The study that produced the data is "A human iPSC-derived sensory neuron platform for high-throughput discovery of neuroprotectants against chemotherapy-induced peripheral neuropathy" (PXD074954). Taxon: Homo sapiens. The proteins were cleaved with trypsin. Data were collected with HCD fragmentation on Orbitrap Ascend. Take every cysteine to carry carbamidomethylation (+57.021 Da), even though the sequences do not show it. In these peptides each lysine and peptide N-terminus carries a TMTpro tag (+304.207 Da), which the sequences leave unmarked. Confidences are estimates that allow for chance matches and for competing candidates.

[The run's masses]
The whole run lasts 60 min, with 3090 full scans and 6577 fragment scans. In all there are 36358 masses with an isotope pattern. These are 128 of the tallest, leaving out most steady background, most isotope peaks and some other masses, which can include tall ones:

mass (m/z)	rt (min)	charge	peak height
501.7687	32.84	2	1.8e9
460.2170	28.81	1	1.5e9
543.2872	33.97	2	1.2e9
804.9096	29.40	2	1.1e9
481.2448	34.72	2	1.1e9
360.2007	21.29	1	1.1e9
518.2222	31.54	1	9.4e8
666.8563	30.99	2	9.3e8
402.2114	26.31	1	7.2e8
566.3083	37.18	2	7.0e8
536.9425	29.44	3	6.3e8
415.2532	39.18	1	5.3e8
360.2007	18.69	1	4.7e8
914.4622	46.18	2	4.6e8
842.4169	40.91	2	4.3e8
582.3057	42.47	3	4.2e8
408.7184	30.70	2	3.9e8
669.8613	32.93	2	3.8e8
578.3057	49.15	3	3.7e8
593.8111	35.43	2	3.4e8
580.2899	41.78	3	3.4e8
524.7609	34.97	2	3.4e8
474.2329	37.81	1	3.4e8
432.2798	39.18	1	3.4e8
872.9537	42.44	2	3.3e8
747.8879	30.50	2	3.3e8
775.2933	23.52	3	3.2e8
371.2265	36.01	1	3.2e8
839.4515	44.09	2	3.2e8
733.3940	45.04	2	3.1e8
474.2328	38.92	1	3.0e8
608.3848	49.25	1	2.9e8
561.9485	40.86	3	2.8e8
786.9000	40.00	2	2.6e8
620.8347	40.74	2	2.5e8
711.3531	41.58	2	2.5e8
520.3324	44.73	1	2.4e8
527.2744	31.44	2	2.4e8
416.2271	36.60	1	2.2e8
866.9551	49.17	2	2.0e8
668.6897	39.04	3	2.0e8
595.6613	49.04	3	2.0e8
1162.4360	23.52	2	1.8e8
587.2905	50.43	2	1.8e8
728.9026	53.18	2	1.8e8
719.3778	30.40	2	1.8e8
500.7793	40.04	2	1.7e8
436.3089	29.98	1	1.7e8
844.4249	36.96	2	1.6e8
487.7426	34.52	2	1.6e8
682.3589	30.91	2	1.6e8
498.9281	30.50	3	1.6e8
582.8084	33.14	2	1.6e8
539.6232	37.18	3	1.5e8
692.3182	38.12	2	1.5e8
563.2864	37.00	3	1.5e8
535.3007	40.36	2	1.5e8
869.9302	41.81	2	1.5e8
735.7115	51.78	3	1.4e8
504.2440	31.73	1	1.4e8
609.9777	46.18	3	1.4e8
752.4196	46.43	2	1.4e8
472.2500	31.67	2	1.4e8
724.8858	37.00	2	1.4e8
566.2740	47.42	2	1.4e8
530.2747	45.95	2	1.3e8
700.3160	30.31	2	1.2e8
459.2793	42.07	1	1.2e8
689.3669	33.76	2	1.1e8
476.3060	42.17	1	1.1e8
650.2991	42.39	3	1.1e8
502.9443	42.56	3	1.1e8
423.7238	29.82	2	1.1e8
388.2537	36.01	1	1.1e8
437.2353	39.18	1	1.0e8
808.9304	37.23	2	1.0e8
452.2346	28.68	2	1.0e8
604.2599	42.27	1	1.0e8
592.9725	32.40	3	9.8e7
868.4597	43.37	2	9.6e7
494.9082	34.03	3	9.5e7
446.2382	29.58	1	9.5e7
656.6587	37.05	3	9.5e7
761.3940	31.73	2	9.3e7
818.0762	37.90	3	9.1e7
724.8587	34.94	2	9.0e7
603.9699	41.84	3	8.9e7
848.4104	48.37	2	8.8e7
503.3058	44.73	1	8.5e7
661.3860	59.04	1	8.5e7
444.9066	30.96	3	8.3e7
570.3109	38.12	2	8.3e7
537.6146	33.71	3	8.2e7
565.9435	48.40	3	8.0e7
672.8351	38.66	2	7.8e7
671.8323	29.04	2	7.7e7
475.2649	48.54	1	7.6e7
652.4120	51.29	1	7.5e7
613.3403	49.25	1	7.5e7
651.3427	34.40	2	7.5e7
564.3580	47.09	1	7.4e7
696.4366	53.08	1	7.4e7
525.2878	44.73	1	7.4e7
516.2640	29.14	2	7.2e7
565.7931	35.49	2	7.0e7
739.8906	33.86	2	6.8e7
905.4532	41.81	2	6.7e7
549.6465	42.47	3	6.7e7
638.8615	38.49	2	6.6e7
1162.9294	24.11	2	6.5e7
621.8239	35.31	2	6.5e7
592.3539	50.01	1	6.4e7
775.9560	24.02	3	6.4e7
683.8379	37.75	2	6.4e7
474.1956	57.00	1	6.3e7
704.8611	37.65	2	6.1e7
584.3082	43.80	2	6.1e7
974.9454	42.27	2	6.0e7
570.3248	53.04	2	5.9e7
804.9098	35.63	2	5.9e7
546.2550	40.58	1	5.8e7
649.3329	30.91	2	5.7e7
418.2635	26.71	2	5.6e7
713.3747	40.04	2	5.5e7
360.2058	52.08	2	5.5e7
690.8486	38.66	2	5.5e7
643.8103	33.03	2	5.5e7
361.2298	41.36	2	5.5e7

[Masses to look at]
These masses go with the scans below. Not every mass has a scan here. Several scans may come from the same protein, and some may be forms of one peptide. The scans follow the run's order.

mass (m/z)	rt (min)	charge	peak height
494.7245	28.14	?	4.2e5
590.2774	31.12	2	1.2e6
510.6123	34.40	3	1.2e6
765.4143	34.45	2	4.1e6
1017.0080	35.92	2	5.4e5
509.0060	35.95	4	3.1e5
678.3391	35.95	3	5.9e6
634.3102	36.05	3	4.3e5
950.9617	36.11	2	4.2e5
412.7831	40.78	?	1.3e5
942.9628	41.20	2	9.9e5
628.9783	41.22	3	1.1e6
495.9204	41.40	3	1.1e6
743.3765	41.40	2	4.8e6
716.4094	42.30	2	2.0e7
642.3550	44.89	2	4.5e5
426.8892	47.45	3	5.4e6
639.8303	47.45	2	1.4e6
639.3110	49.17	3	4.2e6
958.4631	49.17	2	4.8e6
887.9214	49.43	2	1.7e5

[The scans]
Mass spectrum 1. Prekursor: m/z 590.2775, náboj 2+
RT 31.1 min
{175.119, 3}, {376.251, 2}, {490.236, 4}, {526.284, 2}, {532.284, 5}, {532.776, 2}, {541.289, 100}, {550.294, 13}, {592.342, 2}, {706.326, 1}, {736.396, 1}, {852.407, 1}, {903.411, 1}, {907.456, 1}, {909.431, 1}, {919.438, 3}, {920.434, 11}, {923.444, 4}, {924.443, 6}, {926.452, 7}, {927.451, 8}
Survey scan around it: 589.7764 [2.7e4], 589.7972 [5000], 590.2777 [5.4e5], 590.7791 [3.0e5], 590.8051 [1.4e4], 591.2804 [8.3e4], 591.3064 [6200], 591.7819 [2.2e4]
Marked peaks: 175.12: y1 +R, 490.24: y5, 376.25: b1 +A, 706.33: y7-H3PO4, 592.34: b3-H3PO4, 736.40: b5-H3PO4, 907.46: b7-H3PO4, 541.29: precursor-H3PO4^2
Peptide candidates:
1) AFS(+79.97)GSGNR [highly likely]
Protein: Ubiquitin recognition factor in ER-associated degradation protein 1 (UFD1, Q92890)

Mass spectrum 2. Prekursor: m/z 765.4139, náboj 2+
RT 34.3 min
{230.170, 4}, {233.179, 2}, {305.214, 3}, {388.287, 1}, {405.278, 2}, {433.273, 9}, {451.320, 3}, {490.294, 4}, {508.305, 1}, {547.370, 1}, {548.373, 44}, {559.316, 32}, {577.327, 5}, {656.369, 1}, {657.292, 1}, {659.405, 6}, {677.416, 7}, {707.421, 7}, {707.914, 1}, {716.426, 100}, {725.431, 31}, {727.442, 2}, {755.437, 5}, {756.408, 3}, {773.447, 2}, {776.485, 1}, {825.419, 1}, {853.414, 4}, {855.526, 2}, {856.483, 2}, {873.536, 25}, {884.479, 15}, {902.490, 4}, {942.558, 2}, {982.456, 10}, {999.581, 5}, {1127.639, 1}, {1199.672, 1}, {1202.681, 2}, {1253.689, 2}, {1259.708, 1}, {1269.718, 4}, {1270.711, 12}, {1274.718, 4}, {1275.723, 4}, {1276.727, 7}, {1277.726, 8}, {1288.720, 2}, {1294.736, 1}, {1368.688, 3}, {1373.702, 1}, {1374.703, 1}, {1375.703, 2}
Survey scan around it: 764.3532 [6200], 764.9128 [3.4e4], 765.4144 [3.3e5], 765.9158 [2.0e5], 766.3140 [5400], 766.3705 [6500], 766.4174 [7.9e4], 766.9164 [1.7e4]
Marked peaks: 451.32: y1 +K, 548.37: y2 +P, 677.42: y3 +E, 776.49: y4 +V, 873.54: y5 +P, 433.27: b1 +Q, 490.29: b2 +G, 657.29: b3 +S(+79.97), 853.41: b5 +PV, 982.46: b6 +E, 659.41: y3-H2O, 855.53: y5-H2O, 942.56: y6-H3PO4, 999.58: y7-H3PO4, 559.32: b3-H3PO4, 656.37: b4-H3PO4, 755.44: b5-H3PO4, 884.48: b6-H3PO4, 405.28: a1, 825.42: a5, 716.43: precursor-H3PO4^2, 756.41: precursor-H2O^2, 305.21: cleaved tag
Peptide candidates:
1) QGS(+79.97)PVEPK [almost certain]
Protein: Uncharacterized protein KIAA1671 (KIAA1671, Q9BY89)

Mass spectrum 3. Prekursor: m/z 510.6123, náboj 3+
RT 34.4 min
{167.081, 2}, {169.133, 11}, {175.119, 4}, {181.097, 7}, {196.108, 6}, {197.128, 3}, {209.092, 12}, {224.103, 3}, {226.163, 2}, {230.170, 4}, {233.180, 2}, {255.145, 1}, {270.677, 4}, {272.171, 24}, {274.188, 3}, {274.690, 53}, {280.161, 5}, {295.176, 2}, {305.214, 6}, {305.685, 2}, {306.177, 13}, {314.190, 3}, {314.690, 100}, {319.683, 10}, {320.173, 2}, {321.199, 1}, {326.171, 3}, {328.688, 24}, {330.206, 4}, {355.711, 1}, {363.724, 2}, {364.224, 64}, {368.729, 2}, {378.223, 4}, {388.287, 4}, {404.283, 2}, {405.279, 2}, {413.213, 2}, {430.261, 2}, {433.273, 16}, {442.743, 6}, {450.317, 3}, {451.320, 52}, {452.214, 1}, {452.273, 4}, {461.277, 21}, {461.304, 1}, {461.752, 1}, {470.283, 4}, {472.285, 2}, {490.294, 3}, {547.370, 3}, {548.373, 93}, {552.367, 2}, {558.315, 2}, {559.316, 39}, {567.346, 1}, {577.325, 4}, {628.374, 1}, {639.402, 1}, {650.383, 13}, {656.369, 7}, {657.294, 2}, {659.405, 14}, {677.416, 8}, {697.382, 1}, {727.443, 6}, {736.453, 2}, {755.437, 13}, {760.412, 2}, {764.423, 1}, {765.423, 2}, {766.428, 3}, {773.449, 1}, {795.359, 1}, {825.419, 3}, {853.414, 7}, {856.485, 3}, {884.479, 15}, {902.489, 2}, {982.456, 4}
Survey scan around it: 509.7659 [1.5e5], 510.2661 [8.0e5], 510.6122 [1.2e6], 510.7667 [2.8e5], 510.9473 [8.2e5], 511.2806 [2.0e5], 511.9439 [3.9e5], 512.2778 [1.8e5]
The same neutral mass as scan 2, at another charge and at about the same time. The peaks in common include scan 2's b1, b2, b3, b5, b6, y1, y2 and y3.
Marked peaks: 451.32: y1 +K, 226.16: y1^2, 548.37: y2 +P, 274.69: y2^2, 677.42: y3 +E, 433.27: b1 +Q, 490.29: b2 +G, 657.29: b3 +S(+79.97), 853.41: b5 +PV, 982.46: b6 +E, 659.41: y3-H2O, 330.21: y3-H2O^2, 472.29: b2-H2O, 559.32: b3-H3PO4, 656.37: b4-H3PO4, 755.44: b5-H3PO4, 884.48: b6-H3PO4, 405.28: a1, 825.42: a5, 169.13: internal PV-CO, 197.13: internal PV, 326.17: internal PVE, 305.21: cleaved tag
Peptide candidates:
1) QGS(+79.97)PVEPK [almost certain]
Protein: Uncharacterized protein KIAA1671 (KIAA1671, Q9BY89)

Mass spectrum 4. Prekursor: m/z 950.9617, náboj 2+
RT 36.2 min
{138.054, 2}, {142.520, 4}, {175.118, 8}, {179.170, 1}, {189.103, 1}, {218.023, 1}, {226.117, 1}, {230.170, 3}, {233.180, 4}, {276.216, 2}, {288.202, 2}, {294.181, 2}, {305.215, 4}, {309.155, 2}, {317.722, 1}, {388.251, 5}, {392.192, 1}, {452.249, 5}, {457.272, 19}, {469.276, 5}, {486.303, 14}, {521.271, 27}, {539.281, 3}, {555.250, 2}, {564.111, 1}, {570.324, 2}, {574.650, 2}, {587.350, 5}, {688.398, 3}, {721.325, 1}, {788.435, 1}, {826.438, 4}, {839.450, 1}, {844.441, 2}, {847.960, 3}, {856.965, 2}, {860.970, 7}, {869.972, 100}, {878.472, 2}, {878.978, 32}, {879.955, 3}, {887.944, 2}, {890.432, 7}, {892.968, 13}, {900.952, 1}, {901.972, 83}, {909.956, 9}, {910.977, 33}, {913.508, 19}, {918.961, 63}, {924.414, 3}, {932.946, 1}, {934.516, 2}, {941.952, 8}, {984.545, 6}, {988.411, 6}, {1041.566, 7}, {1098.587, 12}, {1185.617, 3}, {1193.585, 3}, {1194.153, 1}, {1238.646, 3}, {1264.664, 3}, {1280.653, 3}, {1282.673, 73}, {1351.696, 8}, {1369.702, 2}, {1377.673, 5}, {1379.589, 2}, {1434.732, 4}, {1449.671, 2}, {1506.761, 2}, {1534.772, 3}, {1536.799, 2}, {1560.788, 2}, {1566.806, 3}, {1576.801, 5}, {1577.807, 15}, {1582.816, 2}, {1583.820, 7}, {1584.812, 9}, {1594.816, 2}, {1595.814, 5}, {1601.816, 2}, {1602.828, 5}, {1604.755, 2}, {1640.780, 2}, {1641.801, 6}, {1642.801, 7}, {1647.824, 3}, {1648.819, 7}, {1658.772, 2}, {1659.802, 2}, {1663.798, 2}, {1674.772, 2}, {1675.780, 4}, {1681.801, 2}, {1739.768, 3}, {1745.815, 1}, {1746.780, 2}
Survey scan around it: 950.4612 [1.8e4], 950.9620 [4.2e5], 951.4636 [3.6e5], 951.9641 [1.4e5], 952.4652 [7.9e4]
Marked peaks: 175.12: y1 +R, 288.20: y2 +L, 486.30: y4 +PT, 587.35: y5 +T, 688.40: y6 +T, 913.51: y8 +PQ, 984.55: y9 +A, 1041.57: y10 +G, 1098.59: y11 +G, 1185.62: y12 +S, 1282.67: y13 +P, 1449.67: y14 +S(+79.97), 452.25: b1 +M(+15.99), 988.41: b7, 469.28: y4-NH3, 570.32: y5-NH3, 1264.66: y13-H2O, 1351.70: y14-H3PO4, 521.27: b2-H3PO4, 555.25: b2-CH4SO, 890.43: b7-H3PO4, 924.41: b7-CH4SO, 901.97: precursor-H3PO4^2, 918.96: precursor-CH4SO^2, 941.95: precursor-H2O^2, 226.12: internal GAP, 305.22: cleaved tag
Peptide candidates:
1) M(+15.99)S(+79.97)PSGGAPQTTPTLR [almost certain]
Protein: Uncharacterized protein KIAA1671 (KIAA1671, Q9BY89)

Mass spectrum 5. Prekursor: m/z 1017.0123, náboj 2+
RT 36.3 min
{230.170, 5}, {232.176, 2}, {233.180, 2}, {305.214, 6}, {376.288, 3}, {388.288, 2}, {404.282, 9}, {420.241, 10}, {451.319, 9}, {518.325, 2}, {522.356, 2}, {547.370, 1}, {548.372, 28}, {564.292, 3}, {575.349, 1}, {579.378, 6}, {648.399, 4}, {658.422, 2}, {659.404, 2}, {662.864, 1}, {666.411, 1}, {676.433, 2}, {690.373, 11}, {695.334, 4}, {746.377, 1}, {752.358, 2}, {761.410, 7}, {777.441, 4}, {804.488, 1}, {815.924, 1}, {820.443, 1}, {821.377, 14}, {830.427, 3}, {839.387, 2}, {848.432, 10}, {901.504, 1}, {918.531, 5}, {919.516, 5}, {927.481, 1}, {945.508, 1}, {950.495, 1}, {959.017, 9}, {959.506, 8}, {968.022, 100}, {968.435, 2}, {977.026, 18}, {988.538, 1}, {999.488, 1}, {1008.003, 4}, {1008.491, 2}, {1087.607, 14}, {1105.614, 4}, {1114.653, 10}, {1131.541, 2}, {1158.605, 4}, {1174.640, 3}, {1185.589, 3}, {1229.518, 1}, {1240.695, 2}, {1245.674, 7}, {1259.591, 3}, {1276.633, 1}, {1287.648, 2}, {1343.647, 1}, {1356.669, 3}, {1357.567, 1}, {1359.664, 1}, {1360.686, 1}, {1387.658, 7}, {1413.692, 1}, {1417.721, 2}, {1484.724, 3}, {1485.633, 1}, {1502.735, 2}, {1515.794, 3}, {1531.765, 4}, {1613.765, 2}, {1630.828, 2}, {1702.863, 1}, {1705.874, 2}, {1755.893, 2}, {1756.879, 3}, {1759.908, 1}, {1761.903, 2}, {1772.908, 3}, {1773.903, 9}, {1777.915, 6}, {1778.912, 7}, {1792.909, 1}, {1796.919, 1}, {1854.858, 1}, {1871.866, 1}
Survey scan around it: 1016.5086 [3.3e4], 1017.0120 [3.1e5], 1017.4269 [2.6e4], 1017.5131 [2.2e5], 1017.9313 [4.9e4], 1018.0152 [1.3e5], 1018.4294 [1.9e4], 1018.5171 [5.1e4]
Marked peaks: 451.32: y1 +K, 522.36: y2 +A, 579.38: y3 +G, 746.38: y4 +S(+79.97), 1185.59: y9, 1343.65: y11 +AS, 404.28: b1 +V, 518.33: b2 +N, 575.35: b3 +G, 690.37: b4 +D, 761.41: b5 +A, 1158.61: b10, 1287.65: b11 +E, 648.40: y4-H3PO4, 777.44: y5-H3PO4, 919.52: y7-H3PO4, 1087.61: y9-H3PO4, 1174.64: y10-H3PO4, 1245.67: y11-H3PO4, 1417.72: y13-H3PO4, 1531.77: y14-H3PO4, 830.43: b6-H2O, 927.48: b7-H2O, 1356.67: b12-H3PO4, 1413.69: b13-H3PO4, 1484.72: b14-H3PO4, 376.29: a1, 968.02: precursor-H3PO4^2, 1008.00: precursor-H2O^2, 1008.49: precursor-NH3^2, 305.21: cleaved tag
Peptide candidates:
1) VNGDASPAAAES(+79.97)GAK [almost certain]
Protein: Myristoylated alanine-rich C-kinase substrate (MARCKS, P29966)

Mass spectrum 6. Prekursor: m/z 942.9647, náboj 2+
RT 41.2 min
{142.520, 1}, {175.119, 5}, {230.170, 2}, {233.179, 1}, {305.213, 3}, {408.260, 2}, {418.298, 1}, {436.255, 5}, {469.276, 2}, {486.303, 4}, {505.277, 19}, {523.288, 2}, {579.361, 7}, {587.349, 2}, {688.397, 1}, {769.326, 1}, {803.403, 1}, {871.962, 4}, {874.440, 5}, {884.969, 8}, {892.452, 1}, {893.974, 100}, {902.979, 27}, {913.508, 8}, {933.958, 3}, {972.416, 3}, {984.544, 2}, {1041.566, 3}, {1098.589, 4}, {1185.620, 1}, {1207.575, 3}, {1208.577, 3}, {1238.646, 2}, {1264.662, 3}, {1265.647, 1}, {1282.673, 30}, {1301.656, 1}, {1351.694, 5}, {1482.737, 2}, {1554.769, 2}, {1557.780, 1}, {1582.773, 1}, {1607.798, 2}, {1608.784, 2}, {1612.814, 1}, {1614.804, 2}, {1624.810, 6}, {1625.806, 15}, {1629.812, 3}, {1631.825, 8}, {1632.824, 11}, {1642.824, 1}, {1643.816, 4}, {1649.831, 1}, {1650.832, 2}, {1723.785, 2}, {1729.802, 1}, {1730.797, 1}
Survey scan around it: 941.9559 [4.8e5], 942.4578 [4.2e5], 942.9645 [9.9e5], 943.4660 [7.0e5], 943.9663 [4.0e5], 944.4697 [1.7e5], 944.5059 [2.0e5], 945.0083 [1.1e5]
Against scan 4, the neutral mass is about 15.99 Da lighter. Recurring here: scan 4's y5, y6, y8, y9, y10, y11, y12 and y13. Moved by the same mass: scan 4's b1 to 436.26, b7 to 972.42.
Marked peaks: 175.12: y1 +R, 486.30: y4 +PTL, 587.35: y5 +T, 688.40: y6 +T, 913.51: y8 +PQ, 984.54: y9 +A, 1041.57: y10 +G, 1098.59: y11 +G, 1185.62: y12 +S, 1282.67: y13 +P, 436.26: b1 +M, 972.42: b7, 469.28: y4-NH3, 1264.66: y13-H2O, 1265.65: y13-NH3, 1351.69: y14-H3PO4, 505.28: b2-H3PO4, 769.33: b4-H2O, 803.40: b6-H3PO4, 874.44: b7-H3PO4, 1301.66: b11-H3PO4, 408.26: a1, 893.97: precursor-H3PO4^2, 933.96: precursor-H2O^2, 305.21: cleaved tag
Peptide candidates:
1) MS(+79.97)PSGGAPQTTPTLR [almost certain]
Protein: Uncharacterized protein KIAA1671 (KIAA1671, Q9BY89)

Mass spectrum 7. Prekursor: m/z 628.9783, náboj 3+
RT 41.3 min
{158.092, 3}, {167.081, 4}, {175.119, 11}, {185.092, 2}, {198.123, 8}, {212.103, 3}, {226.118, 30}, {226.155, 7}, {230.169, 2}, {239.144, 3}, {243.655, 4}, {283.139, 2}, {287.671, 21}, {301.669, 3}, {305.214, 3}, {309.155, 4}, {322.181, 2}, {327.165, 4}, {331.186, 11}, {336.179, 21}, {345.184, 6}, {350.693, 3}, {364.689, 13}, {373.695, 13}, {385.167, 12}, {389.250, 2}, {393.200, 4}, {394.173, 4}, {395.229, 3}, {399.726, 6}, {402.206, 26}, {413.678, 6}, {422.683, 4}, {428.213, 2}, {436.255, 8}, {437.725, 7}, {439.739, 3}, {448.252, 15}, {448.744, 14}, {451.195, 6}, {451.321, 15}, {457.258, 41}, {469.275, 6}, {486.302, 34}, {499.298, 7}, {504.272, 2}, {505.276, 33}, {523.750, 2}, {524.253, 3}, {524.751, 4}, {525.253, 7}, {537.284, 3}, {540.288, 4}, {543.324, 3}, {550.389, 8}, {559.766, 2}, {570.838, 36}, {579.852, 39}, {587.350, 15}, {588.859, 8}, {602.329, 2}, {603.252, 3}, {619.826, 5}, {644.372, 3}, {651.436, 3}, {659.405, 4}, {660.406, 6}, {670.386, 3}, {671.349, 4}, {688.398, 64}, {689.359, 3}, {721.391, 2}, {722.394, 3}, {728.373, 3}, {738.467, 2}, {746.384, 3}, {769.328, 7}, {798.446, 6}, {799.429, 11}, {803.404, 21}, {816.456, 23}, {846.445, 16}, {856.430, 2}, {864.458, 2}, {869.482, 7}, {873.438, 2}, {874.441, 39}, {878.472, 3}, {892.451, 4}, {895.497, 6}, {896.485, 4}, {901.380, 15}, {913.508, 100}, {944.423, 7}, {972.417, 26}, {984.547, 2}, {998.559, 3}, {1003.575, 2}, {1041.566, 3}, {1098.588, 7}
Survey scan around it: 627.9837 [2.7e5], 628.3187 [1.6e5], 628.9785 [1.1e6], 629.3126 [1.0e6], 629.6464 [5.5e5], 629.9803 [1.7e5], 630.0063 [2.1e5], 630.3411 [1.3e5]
Same neutral mass as scan 6, at another charge and at about the same time. Shared peaks include that scan's y1, y4, y5, y6, y8, y9, y10 and y11.
Marked peaks: 175.12: y1 +R, 389.25: y3 +TL, 486.30: y4 +P, 243.66: y4^2, 587.35: y5 +T, 688.40: y6 +T, 816.46: y7 +Q, 913.51: y8 +P, 457.26: y8^2, 984.55: y9 +A, 1041.57: y10 +G, 1098.59: y11 +G, 436.26: b1 +M, 603.25: b2 +S(+79.97), 901.38: b6, 972.42: b7 +A, 158.09: y1-NH3, 469.28: y4-NH3, 670.39: y6-H2O, 798.45: y7-H2O, 799.43: y7-NH3, 399.73: y7-H2O^2, 895.50: y8-H2O, 896.49: y8-NH3, 448.25: y8-H2O^2, 448.74: y8-NH3^2, 505.28: b2-H3PO4, 602.33: b3-H3PO4, 689.36: b4-H3PO4, 769.33: b4-H2O, 746.38: b5-H3PO4, 803.40: b6-H3PO4, 874.44: b7-H3PO4, 944.42: a7, 167.08: internal PS-H2O, 185.09: internal PS, 198.12: internal PQ-CO, 226.12: internal PQ, 283.14: internal GGAP, 309.16: internal PQT-H2O, 327.17: internal PQT, 428.21: internal PQTT, 305.21: cleaved tag
Peptide candidates:
1) MS(+79.97)PSGGAPQTTPTLR [almost certain]
Protein: Uncharacterized protein KIAA1671 (KIAA1671, Q9BY89)

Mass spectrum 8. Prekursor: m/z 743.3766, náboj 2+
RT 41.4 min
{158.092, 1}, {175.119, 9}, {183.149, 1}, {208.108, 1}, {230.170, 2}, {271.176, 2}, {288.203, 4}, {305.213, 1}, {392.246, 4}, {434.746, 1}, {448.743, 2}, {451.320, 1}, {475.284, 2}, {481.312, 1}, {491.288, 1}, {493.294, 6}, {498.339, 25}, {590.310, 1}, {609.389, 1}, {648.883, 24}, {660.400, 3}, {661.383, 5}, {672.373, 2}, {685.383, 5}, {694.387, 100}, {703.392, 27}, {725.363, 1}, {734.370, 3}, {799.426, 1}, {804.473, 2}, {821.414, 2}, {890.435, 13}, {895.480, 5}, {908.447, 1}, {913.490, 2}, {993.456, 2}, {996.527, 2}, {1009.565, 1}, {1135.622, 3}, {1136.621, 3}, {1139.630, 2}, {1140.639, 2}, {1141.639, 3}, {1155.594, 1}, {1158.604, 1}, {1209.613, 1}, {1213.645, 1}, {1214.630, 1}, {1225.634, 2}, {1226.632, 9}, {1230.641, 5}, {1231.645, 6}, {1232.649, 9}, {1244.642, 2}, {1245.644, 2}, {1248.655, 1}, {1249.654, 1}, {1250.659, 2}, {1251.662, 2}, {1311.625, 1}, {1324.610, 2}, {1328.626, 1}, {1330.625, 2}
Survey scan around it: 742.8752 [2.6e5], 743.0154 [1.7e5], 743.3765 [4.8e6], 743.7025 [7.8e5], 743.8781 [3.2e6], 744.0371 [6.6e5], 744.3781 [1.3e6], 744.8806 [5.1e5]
Marked peaks: 175.12: y1 +R, 288.20: y2 +L, 498.34: y4 +PI, 993.46: y8, 392.25: b1 +S, 493.29: b2 +T, 661.38: b4 +PA, 821.41: b5 +C, 1311.63: b9, 158.09: y1-NH3, 271.18: y2-NH3, 481.31: y4-NH3, 895.48: y8-H3PO4, 996.53: y9-H3PO4, 475.28: b2-H2O, 890.44: b6-H3PO4, 1213.65: b9-H3PO4, 694.39: precursor-H3PO4^2, 734.37: precursor-H2O^2, 305.21: cleaved tag
Peptide candidates:
1) STPACS(+79.97)PILR [almost certain]
Protein: Protein Aster-B (GRAMD1B, Q3KR37)

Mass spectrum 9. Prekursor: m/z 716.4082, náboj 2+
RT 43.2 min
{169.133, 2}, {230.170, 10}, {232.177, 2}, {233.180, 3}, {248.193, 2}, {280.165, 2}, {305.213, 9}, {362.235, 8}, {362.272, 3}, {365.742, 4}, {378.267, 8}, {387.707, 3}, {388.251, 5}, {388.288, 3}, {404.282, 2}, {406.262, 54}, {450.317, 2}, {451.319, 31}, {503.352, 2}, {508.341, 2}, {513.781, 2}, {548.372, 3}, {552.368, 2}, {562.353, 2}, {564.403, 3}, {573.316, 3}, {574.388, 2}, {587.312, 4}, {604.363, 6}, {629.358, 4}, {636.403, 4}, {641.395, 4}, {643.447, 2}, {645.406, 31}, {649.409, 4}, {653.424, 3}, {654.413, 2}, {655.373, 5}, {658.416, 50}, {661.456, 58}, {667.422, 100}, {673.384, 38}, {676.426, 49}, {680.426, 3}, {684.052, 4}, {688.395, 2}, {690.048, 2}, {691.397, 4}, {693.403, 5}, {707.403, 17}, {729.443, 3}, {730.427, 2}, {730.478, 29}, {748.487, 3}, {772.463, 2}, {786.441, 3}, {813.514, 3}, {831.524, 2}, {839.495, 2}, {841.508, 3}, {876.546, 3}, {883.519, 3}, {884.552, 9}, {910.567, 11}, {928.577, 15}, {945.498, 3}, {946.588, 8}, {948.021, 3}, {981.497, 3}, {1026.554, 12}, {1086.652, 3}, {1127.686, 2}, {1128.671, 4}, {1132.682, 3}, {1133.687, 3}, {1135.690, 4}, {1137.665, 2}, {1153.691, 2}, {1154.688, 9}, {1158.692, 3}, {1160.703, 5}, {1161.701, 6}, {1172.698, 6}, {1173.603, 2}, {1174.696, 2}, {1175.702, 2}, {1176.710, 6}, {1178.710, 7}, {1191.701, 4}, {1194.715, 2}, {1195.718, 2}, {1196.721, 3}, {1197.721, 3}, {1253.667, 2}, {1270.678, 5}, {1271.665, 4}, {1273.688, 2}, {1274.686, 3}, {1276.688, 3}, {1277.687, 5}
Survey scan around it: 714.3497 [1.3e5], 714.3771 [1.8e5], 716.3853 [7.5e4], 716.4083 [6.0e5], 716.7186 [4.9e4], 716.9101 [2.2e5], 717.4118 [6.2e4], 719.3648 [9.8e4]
Marked peaks: 451.32: y1 +K, 564.40: y2 +I, 661.46: y3 +P, 1026.55: y6 +PTS(+79.97), 513.78: y6^2, 406.26: b1 +T, 604.36: b3 +PT, 981.50: b6 +S(+79.97)PI, 643.45: y3-H2O, 730.48: y4-H3PO4, 365.74: y4-H3PO4^2, 831.52: y5-H3PO4, 928.58: y6-H3PO4, 673.38: b4-H3PO4, 883.52: b6-H3PO4, 378.27: a1, 667.42: precursor-H3PO4^2, 707.40: precursor-H2O^2, 305.21: cleaved tag
Peptide candidates:
1) TPTS(+79.97)PIK [more likely than not]
2) TPTS(+79.97)PLK [less likely]
Protein: Protein phosphatase 1 regulatory subunit 12A (PPP1R12A, O14974) (or a close relative)

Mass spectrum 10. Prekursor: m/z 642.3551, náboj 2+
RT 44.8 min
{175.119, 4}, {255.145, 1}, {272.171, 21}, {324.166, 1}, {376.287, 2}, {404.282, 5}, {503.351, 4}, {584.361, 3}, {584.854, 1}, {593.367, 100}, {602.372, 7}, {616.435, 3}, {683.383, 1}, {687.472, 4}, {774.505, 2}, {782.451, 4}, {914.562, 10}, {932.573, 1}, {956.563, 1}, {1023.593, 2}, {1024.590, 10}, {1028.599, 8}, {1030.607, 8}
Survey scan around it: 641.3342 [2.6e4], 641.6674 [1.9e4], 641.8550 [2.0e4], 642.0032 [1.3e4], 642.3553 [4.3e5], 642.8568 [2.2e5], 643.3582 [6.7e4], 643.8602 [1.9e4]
Marked peaks: 175.12: y1 +R, 272.17: y2 +P, 404.28: b1 +V, 503.35: b2 +V, 616.44: b3 +L, 687.47: b4 +A, 774.51: b5 +S, 255.15: y2-NH3, 683.38: y7-H3PO4, 782.45: y8-H3PO4, 914.56: b7-H3PO4, 376.29: a1, 593.37: precursor-H3PO4^2
Peptide candidates:
1) VVLASAS(+79.97)PR [almost certain]
Protein: Probable bifunctional dTTP/UTP pyrophosphatase/methyltransferase protein (ASMTL, O95671)

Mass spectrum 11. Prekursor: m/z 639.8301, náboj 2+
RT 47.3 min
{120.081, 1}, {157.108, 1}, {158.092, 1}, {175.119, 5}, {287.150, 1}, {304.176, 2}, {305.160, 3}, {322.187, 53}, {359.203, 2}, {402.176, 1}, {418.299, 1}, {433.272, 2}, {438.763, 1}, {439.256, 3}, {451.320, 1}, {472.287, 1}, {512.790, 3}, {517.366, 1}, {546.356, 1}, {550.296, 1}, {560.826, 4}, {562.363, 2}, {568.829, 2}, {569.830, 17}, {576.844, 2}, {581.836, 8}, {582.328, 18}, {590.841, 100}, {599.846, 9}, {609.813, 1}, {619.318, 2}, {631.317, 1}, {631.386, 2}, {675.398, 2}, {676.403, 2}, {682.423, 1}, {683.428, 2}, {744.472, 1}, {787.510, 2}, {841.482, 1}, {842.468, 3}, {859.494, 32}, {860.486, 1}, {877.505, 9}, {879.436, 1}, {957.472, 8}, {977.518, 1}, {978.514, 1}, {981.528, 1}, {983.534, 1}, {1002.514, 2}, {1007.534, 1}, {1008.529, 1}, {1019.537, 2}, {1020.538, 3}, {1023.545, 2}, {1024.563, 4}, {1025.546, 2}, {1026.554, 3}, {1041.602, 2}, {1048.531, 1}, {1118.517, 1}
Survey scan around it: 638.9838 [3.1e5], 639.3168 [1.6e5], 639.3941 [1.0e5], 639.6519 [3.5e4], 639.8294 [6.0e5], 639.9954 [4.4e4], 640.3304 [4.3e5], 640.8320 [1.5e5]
Marked peaks: 175.12: y1 +R, 322.19: y2 +F, 550.30: y4 +LD, 562.36: b2 +TR, 957.47: b5 +S(+79.97)LD, 157.11: y1-H2O, 158.09: y1-NH3, 304.18: y2-H2O, 305.16: y2-NH3, 619.32: y5-H3PO4, 631.39: b3-H3PO4, 744.47: b4-H3PO4, 859.49: b5-H3PO4, 590.84: precursor-H3PO4^2, 631.32: precursor-NH3^2, 120.08: F immonium
Peptide candidates:
1) TRS(+79.97)LDFR [almost certain]
Protein: Rabenosyn-5 (RBSN, Q9H1K0)

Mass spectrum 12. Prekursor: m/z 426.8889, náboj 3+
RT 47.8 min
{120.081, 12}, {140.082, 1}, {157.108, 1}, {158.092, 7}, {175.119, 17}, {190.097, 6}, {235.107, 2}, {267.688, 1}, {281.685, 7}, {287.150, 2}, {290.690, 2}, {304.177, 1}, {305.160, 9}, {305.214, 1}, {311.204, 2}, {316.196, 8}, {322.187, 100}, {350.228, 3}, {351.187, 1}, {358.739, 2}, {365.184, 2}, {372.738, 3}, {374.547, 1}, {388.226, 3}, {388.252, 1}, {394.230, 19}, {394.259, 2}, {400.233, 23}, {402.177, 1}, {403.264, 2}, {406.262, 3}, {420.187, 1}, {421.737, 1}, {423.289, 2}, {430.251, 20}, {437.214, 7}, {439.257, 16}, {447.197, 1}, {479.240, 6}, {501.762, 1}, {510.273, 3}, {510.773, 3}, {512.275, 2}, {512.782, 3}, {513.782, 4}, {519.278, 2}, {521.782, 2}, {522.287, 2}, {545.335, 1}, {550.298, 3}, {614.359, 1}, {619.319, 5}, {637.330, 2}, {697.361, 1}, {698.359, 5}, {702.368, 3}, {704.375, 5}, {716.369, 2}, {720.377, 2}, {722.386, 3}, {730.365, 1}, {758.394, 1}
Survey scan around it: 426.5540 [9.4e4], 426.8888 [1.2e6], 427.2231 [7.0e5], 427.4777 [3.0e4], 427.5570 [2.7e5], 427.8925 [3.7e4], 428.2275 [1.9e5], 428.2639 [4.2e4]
Same neutral mass as scan 11, in a different charge state and at about the same time. Shared peaks include that scan's y1, y2 and y4.
Marked peaks: 175.12: y1 +R, 322.19: y2 +F, 437.21: y3 +D, 550.30: y4 +L, 406.26: b1 +T, 281.69: b2^2 +R, 365.18: b3^2 +S(+79.97), 479.24: b5^2 +LD, 157.11: y1-H2O, 158.09: y1-NH3, 304.18: y2-H2O, 305.16: y2-NH3, 420.19: y3-NH3, 619.32: y5-H3PO4, 545.34: b2-NH3, 316.20: b3-H3PO4^2, 372.74: b4-H3PO4^2, 430.25: b5-H3PO4^2, 394.23: precursor-H3PO4^3, 120.08: F immonium, 305.21: cleaved tag
Peptide candidates:
1) TRS(+79.97)LDFR [almost certain]
Protein: Rabenosyn-5 (RBSN, Q9H1K0)

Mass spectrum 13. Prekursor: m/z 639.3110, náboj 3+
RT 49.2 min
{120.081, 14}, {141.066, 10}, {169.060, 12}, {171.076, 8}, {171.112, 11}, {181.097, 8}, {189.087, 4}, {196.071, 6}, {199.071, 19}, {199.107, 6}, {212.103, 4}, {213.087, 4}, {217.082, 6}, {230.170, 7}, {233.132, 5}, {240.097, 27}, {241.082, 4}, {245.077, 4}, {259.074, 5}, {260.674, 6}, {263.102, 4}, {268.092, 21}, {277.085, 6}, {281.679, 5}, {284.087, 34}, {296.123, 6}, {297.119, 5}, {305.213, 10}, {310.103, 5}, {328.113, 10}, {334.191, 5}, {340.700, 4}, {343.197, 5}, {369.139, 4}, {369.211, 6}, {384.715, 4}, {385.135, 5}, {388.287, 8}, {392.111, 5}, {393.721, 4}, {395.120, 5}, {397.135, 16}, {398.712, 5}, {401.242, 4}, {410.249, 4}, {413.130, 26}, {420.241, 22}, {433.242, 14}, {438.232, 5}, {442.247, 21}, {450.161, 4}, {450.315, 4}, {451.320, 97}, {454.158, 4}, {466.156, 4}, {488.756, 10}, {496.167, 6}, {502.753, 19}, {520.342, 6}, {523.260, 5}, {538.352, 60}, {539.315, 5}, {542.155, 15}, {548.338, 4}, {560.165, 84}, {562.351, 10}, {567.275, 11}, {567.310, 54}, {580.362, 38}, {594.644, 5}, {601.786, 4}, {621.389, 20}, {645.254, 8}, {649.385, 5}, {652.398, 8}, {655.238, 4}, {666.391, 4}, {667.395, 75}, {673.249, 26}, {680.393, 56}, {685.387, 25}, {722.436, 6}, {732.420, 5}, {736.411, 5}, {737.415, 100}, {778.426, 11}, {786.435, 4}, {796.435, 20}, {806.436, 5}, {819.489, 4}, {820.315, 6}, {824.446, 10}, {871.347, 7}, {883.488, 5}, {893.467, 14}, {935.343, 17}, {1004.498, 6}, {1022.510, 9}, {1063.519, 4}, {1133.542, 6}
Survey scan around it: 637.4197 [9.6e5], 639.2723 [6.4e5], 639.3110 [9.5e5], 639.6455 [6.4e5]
Marked peaks: 451.32: y1 +K, 580.36: y2 +E, 667.40: y3 +S, 796.44: y4 +E, 420.24: b1 +D, 567.31: b2 +F, 680.39: b3 +L, 737.42: b4 +G, 824.45: b5 +S, 562.35: y2-H2O, 281.68: y2-H2O^2, 649.39: y3-H2O, 778.43: y4-H2O, 806.44: b5-H2O, 893.47: b6-H3PO4, 1022.51: b7-H3PO4, 539.32: a2, 652.40: a3, 171.11: internal LG, 189.09: internal ES-CO, 199.07: internal ES-H2O, 217.08: internal ES, 120.08: F immonium, 305.21: cleaved tag
Peptide candidates:
1) DFLGSS(+79.97)EESEK [highly likely]
Protein: Lethal(2) giant larvae protein homolog 1 (LLGL1, Q15334)

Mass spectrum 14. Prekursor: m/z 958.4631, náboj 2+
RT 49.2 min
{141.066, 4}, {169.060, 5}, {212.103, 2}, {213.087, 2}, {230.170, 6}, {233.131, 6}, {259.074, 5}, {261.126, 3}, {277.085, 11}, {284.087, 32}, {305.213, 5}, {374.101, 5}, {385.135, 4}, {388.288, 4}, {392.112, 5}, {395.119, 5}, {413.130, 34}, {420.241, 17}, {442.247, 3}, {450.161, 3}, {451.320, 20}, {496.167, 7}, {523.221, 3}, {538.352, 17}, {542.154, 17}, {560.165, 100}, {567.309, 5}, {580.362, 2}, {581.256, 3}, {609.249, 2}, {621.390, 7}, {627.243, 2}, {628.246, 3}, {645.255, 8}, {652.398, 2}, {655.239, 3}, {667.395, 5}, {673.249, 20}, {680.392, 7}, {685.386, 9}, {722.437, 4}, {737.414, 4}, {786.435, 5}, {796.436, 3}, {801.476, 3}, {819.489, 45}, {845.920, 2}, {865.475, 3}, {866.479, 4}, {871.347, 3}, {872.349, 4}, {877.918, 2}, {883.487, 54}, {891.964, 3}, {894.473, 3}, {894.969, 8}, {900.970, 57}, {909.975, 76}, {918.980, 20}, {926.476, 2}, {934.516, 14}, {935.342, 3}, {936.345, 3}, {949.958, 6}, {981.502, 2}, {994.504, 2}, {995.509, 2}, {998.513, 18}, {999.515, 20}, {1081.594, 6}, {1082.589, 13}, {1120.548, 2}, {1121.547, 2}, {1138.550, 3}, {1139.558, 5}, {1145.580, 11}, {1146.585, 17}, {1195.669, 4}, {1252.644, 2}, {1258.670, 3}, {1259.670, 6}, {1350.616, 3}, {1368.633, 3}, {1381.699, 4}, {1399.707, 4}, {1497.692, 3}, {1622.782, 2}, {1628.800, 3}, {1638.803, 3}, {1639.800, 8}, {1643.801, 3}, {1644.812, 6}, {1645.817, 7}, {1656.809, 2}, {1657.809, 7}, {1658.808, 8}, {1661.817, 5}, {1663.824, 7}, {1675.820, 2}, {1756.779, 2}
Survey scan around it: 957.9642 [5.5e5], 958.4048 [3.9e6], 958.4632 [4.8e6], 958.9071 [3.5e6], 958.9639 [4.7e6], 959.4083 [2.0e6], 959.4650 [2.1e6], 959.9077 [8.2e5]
The same neutral mass as scan 13, in a different charge state and at about the same time. A modification may sit on another residue here, which would move the fragments between the two sites. Shared peaks include scan 13's b1, b2, b3, b4, y1, y2, y3 and y4.
Marked peaks: 451.32: y1 +K, 580.36: y2 +E, 667.40: y3 +S, 796.44: y4 +E, 420.24: b1 +D, 567.31: b2 +F, 680.39: b3 +L, 737.41: b4 +G, 994.50: y6-H2O, 581.26: y7-H2O^2, 1138.55: y8-H3PO4, 652.40: a3, 305.21: cleaved tag
Peptide candidates:
1) DFLGS(+79.97)SEESEK [about even]
2) DFLGSS(+79.97)EESEK [about even]
Protein: Lethal(2) giant larvae protein homolog 1 (LLGL1, Q15334)

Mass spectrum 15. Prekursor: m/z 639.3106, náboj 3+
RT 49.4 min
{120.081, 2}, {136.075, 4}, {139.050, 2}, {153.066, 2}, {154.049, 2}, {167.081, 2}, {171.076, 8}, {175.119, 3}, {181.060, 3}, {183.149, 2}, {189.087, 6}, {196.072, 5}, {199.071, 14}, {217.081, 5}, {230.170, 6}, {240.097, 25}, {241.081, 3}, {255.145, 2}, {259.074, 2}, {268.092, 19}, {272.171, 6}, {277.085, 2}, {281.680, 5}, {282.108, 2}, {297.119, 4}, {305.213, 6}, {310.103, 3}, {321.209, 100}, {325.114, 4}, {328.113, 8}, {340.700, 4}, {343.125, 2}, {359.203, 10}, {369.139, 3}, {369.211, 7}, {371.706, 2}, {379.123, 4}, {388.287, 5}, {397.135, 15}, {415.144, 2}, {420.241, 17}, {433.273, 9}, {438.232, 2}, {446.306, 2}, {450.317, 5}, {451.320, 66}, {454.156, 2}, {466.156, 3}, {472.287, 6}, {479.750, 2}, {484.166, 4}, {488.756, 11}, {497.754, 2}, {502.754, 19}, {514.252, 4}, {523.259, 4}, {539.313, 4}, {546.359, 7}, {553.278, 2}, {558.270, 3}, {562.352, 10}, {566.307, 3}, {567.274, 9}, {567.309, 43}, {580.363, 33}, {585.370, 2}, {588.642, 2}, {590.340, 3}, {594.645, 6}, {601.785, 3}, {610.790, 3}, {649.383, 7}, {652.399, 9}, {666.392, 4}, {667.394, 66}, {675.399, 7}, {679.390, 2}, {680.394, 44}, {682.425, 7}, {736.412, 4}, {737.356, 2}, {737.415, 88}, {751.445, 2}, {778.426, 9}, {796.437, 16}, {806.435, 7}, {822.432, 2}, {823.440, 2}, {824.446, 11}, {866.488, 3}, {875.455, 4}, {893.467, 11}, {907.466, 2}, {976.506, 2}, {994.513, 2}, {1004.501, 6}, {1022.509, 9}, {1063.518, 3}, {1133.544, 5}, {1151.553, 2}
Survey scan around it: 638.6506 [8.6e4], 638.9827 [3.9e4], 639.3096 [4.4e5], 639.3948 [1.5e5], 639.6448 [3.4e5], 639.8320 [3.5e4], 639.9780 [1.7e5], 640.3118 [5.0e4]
Same precursor as scan 13 and at about the same time. Shared peaks include scan 13's b2, b3, b4, b5, y1, y2, y3 and y4.
Marked peaks: 451.32: y1 +K, 580.36: y2 +E, 667.39: y3 +S, 796.44: y4 +E, 420.24: b1 +D, 567.31: b2 +F, 680.39: b3 +L, 737.42: b4 +G, 824.45: b5 +S, 562.35: y2-H2O, 281.68: y2-H2O^2, 649.38: y3-H2O, 778.43: y4-H2O, 907.47: y5-H2O, 497.75: y6-H3PO4^2, 806.44: b5-H2O, 893.47: b6-H3PO4, 1022.51: b7-H3PO4, 1151.55: b8-H3PO4, 539.31: a2, 652.40: a3, 189.09: internal ES-CO, 199.07: internal ES-H2O, 217.08: internal ES, 120.08: F immonium, 305.21: cleaved tag
Peptide candidates:
1) DFLGSS(+79.97)EESEK [almost certain]
Protein: Lethal(2) giant larvae protein homolog 1 (LLGL1, Q15334)

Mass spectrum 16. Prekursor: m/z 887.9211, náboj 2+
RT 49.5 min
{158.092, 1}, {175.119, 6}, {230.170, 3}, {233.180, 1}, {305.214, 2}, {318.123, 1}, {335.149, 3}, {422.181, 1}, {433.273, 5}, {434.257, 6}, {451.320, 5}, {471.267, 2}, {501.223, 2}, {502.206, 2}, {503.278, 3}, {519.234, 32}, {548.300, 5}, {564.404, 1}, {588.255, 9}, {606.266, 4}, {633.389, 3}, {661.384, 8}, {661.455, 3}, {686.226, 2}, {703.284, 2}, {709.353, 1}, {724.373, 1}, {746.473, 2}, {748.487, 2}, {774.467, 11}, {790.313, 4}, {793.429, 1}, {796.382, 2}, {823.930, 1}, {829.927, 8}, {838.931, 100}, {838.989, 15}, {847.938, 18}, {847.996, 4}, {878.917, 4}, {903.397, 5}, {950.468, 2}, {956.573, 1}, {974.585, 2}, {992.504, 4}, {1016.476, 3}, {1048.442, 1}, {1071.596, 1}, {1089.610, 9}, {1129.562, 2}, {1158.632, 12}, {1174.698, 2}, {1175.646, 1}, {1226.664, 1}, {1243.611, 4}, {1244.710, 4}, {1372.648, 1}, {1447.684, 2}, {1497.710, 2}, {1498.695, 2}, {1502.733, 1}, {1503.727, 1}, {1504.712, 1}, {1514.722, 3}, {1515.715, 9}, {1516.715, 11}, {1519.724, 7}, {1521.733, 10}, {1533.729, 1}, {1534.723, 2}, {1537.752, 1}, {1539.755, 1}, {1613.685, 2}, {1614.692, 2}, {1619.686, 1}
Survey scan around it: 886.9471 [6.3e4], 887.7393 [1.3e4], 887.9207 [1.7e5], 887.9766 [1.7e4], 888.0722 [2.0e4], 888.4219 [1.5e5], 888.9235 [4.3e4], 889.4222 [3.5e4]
Marked peaks: 175.12: y1 +R, 335.15: y2 +C, 422.18: y3 +S, 519.23: y4 +P, 686.23: y5 +S(+79.97), 434.26: b1 +E, 548.30: b2 +N, 661.38: b3 +L, 774.47: b4 +L, 974.59: b6 +LS, 1089.61: b7 +D, 158.09: y1-NH3, 318.12: y2-NH3, 501.22: y4-H2O, 502.21: y4-NH3, 588.26: y5-H3PO4, 703.28: y6-H3PO4, 790.31: y7-H3PO4, 903.40: y8-H3PO4, 1016.48: y9-H3PO4, 1129.56: y10-H3PO4, 1243.61: y11-H3PO4, 956.57: b6-H2O, 1071.60: b7-H2O, 1158.63: b8-H3PO4, 1502.73: b11-H3PO4, 633.39: a3, 746.47: a4, 838.93: precursor-H3PO4^2, 878.92: precursor-H2O^2, 305.21: cleaved tag, 1503.73: b11-H3PO4 M+1
Peptide candidates:
1) ENLLLSDS(+79.97)PSCR [almost certain]
Protein: Rho-associated protein kinase 2 (ROCK2, O75116)

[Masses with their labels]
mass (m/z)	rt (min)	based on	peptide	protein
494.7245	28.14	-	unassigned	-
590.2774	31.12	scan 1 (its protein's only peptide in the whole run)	AFS(+79.97)GSGNR	UFD1 (rests on one peptide)
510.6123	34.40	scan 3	QGS(+79.97)PVEPK	KIAA1671
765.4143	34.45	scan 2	QGS(+79.97)PVEPK	KIAA1671
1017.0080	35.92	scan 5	VNGDASPAAAES(+79.97)GAK	MARCKS
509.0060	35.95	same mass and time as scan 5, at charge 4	VNGDASPAAAES(+79.97)GAK	MARCKS
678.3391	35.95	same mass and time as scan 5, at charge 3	VNGDASPAAAES(+79.97)GAK	MARCKS
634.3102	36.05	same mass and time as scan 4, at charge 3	M(+15.99)S(+79.97)PSGGAPQTTPTLR	KIAA1671
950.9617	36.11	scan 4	M(+15.99)S(+79.97)PSGGAPQTTPTLR	KIAA1671
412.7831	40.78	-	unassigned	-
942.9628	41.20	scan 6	MS(+79.97)PSGGAPQTTPTLR	KIAA1671
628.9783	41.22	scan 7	MS(+79.97)PSGGAPQTTPTLR	KIAA1671
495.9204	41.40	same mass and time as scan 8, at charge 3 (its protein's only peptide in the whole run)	STPACS(+79.97)PILR	GRAMD1B (rests on one peptide)
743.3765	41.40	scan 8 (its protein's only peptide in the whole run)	STPACS(+79.97)PILR	GRAMD1B (rests on one peptide)
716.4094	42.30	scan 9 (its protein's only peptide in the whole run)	TPTS(+79.97)PIK (I or L uncertain)	PPP1R12A (or a close relative) (rests on one peptide)
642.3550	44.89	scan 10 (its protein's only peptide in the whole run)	VVLASAS(+79.97)PR	ASMTL (rests on one peptide)
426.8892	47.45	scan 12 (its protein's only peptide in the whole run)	TRS(+79.97)LDFR	RBSN (rests on one peptide)
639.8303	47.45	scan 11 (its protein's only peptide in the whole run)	TRS(+79.97)LDFR	RBSN (rests on one peptide)
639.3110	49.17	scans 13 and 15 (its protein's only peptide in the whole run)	DFLGSS(+79.97)EESEK	LLGL1 (rests on one peptide)
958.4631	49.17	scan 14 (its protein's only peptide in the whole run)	DFLGS(+79.97)SEESEK (site uncertain)	LLGL1 (rests on one peptide)
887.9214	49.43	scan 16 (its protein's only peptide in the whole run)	ENLLLSDS(+79.97)PSCR	ROCK2 (rests on one peptide)

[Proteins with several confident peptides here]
- Scans 2, 3, 4, 6 and 7: 2 peptides of Uncharacterized protein KIAA1671 (KIAA1671, Q9BY89). These scans cover residues 1017-1024 and 1153-1167 of its 1806 residues.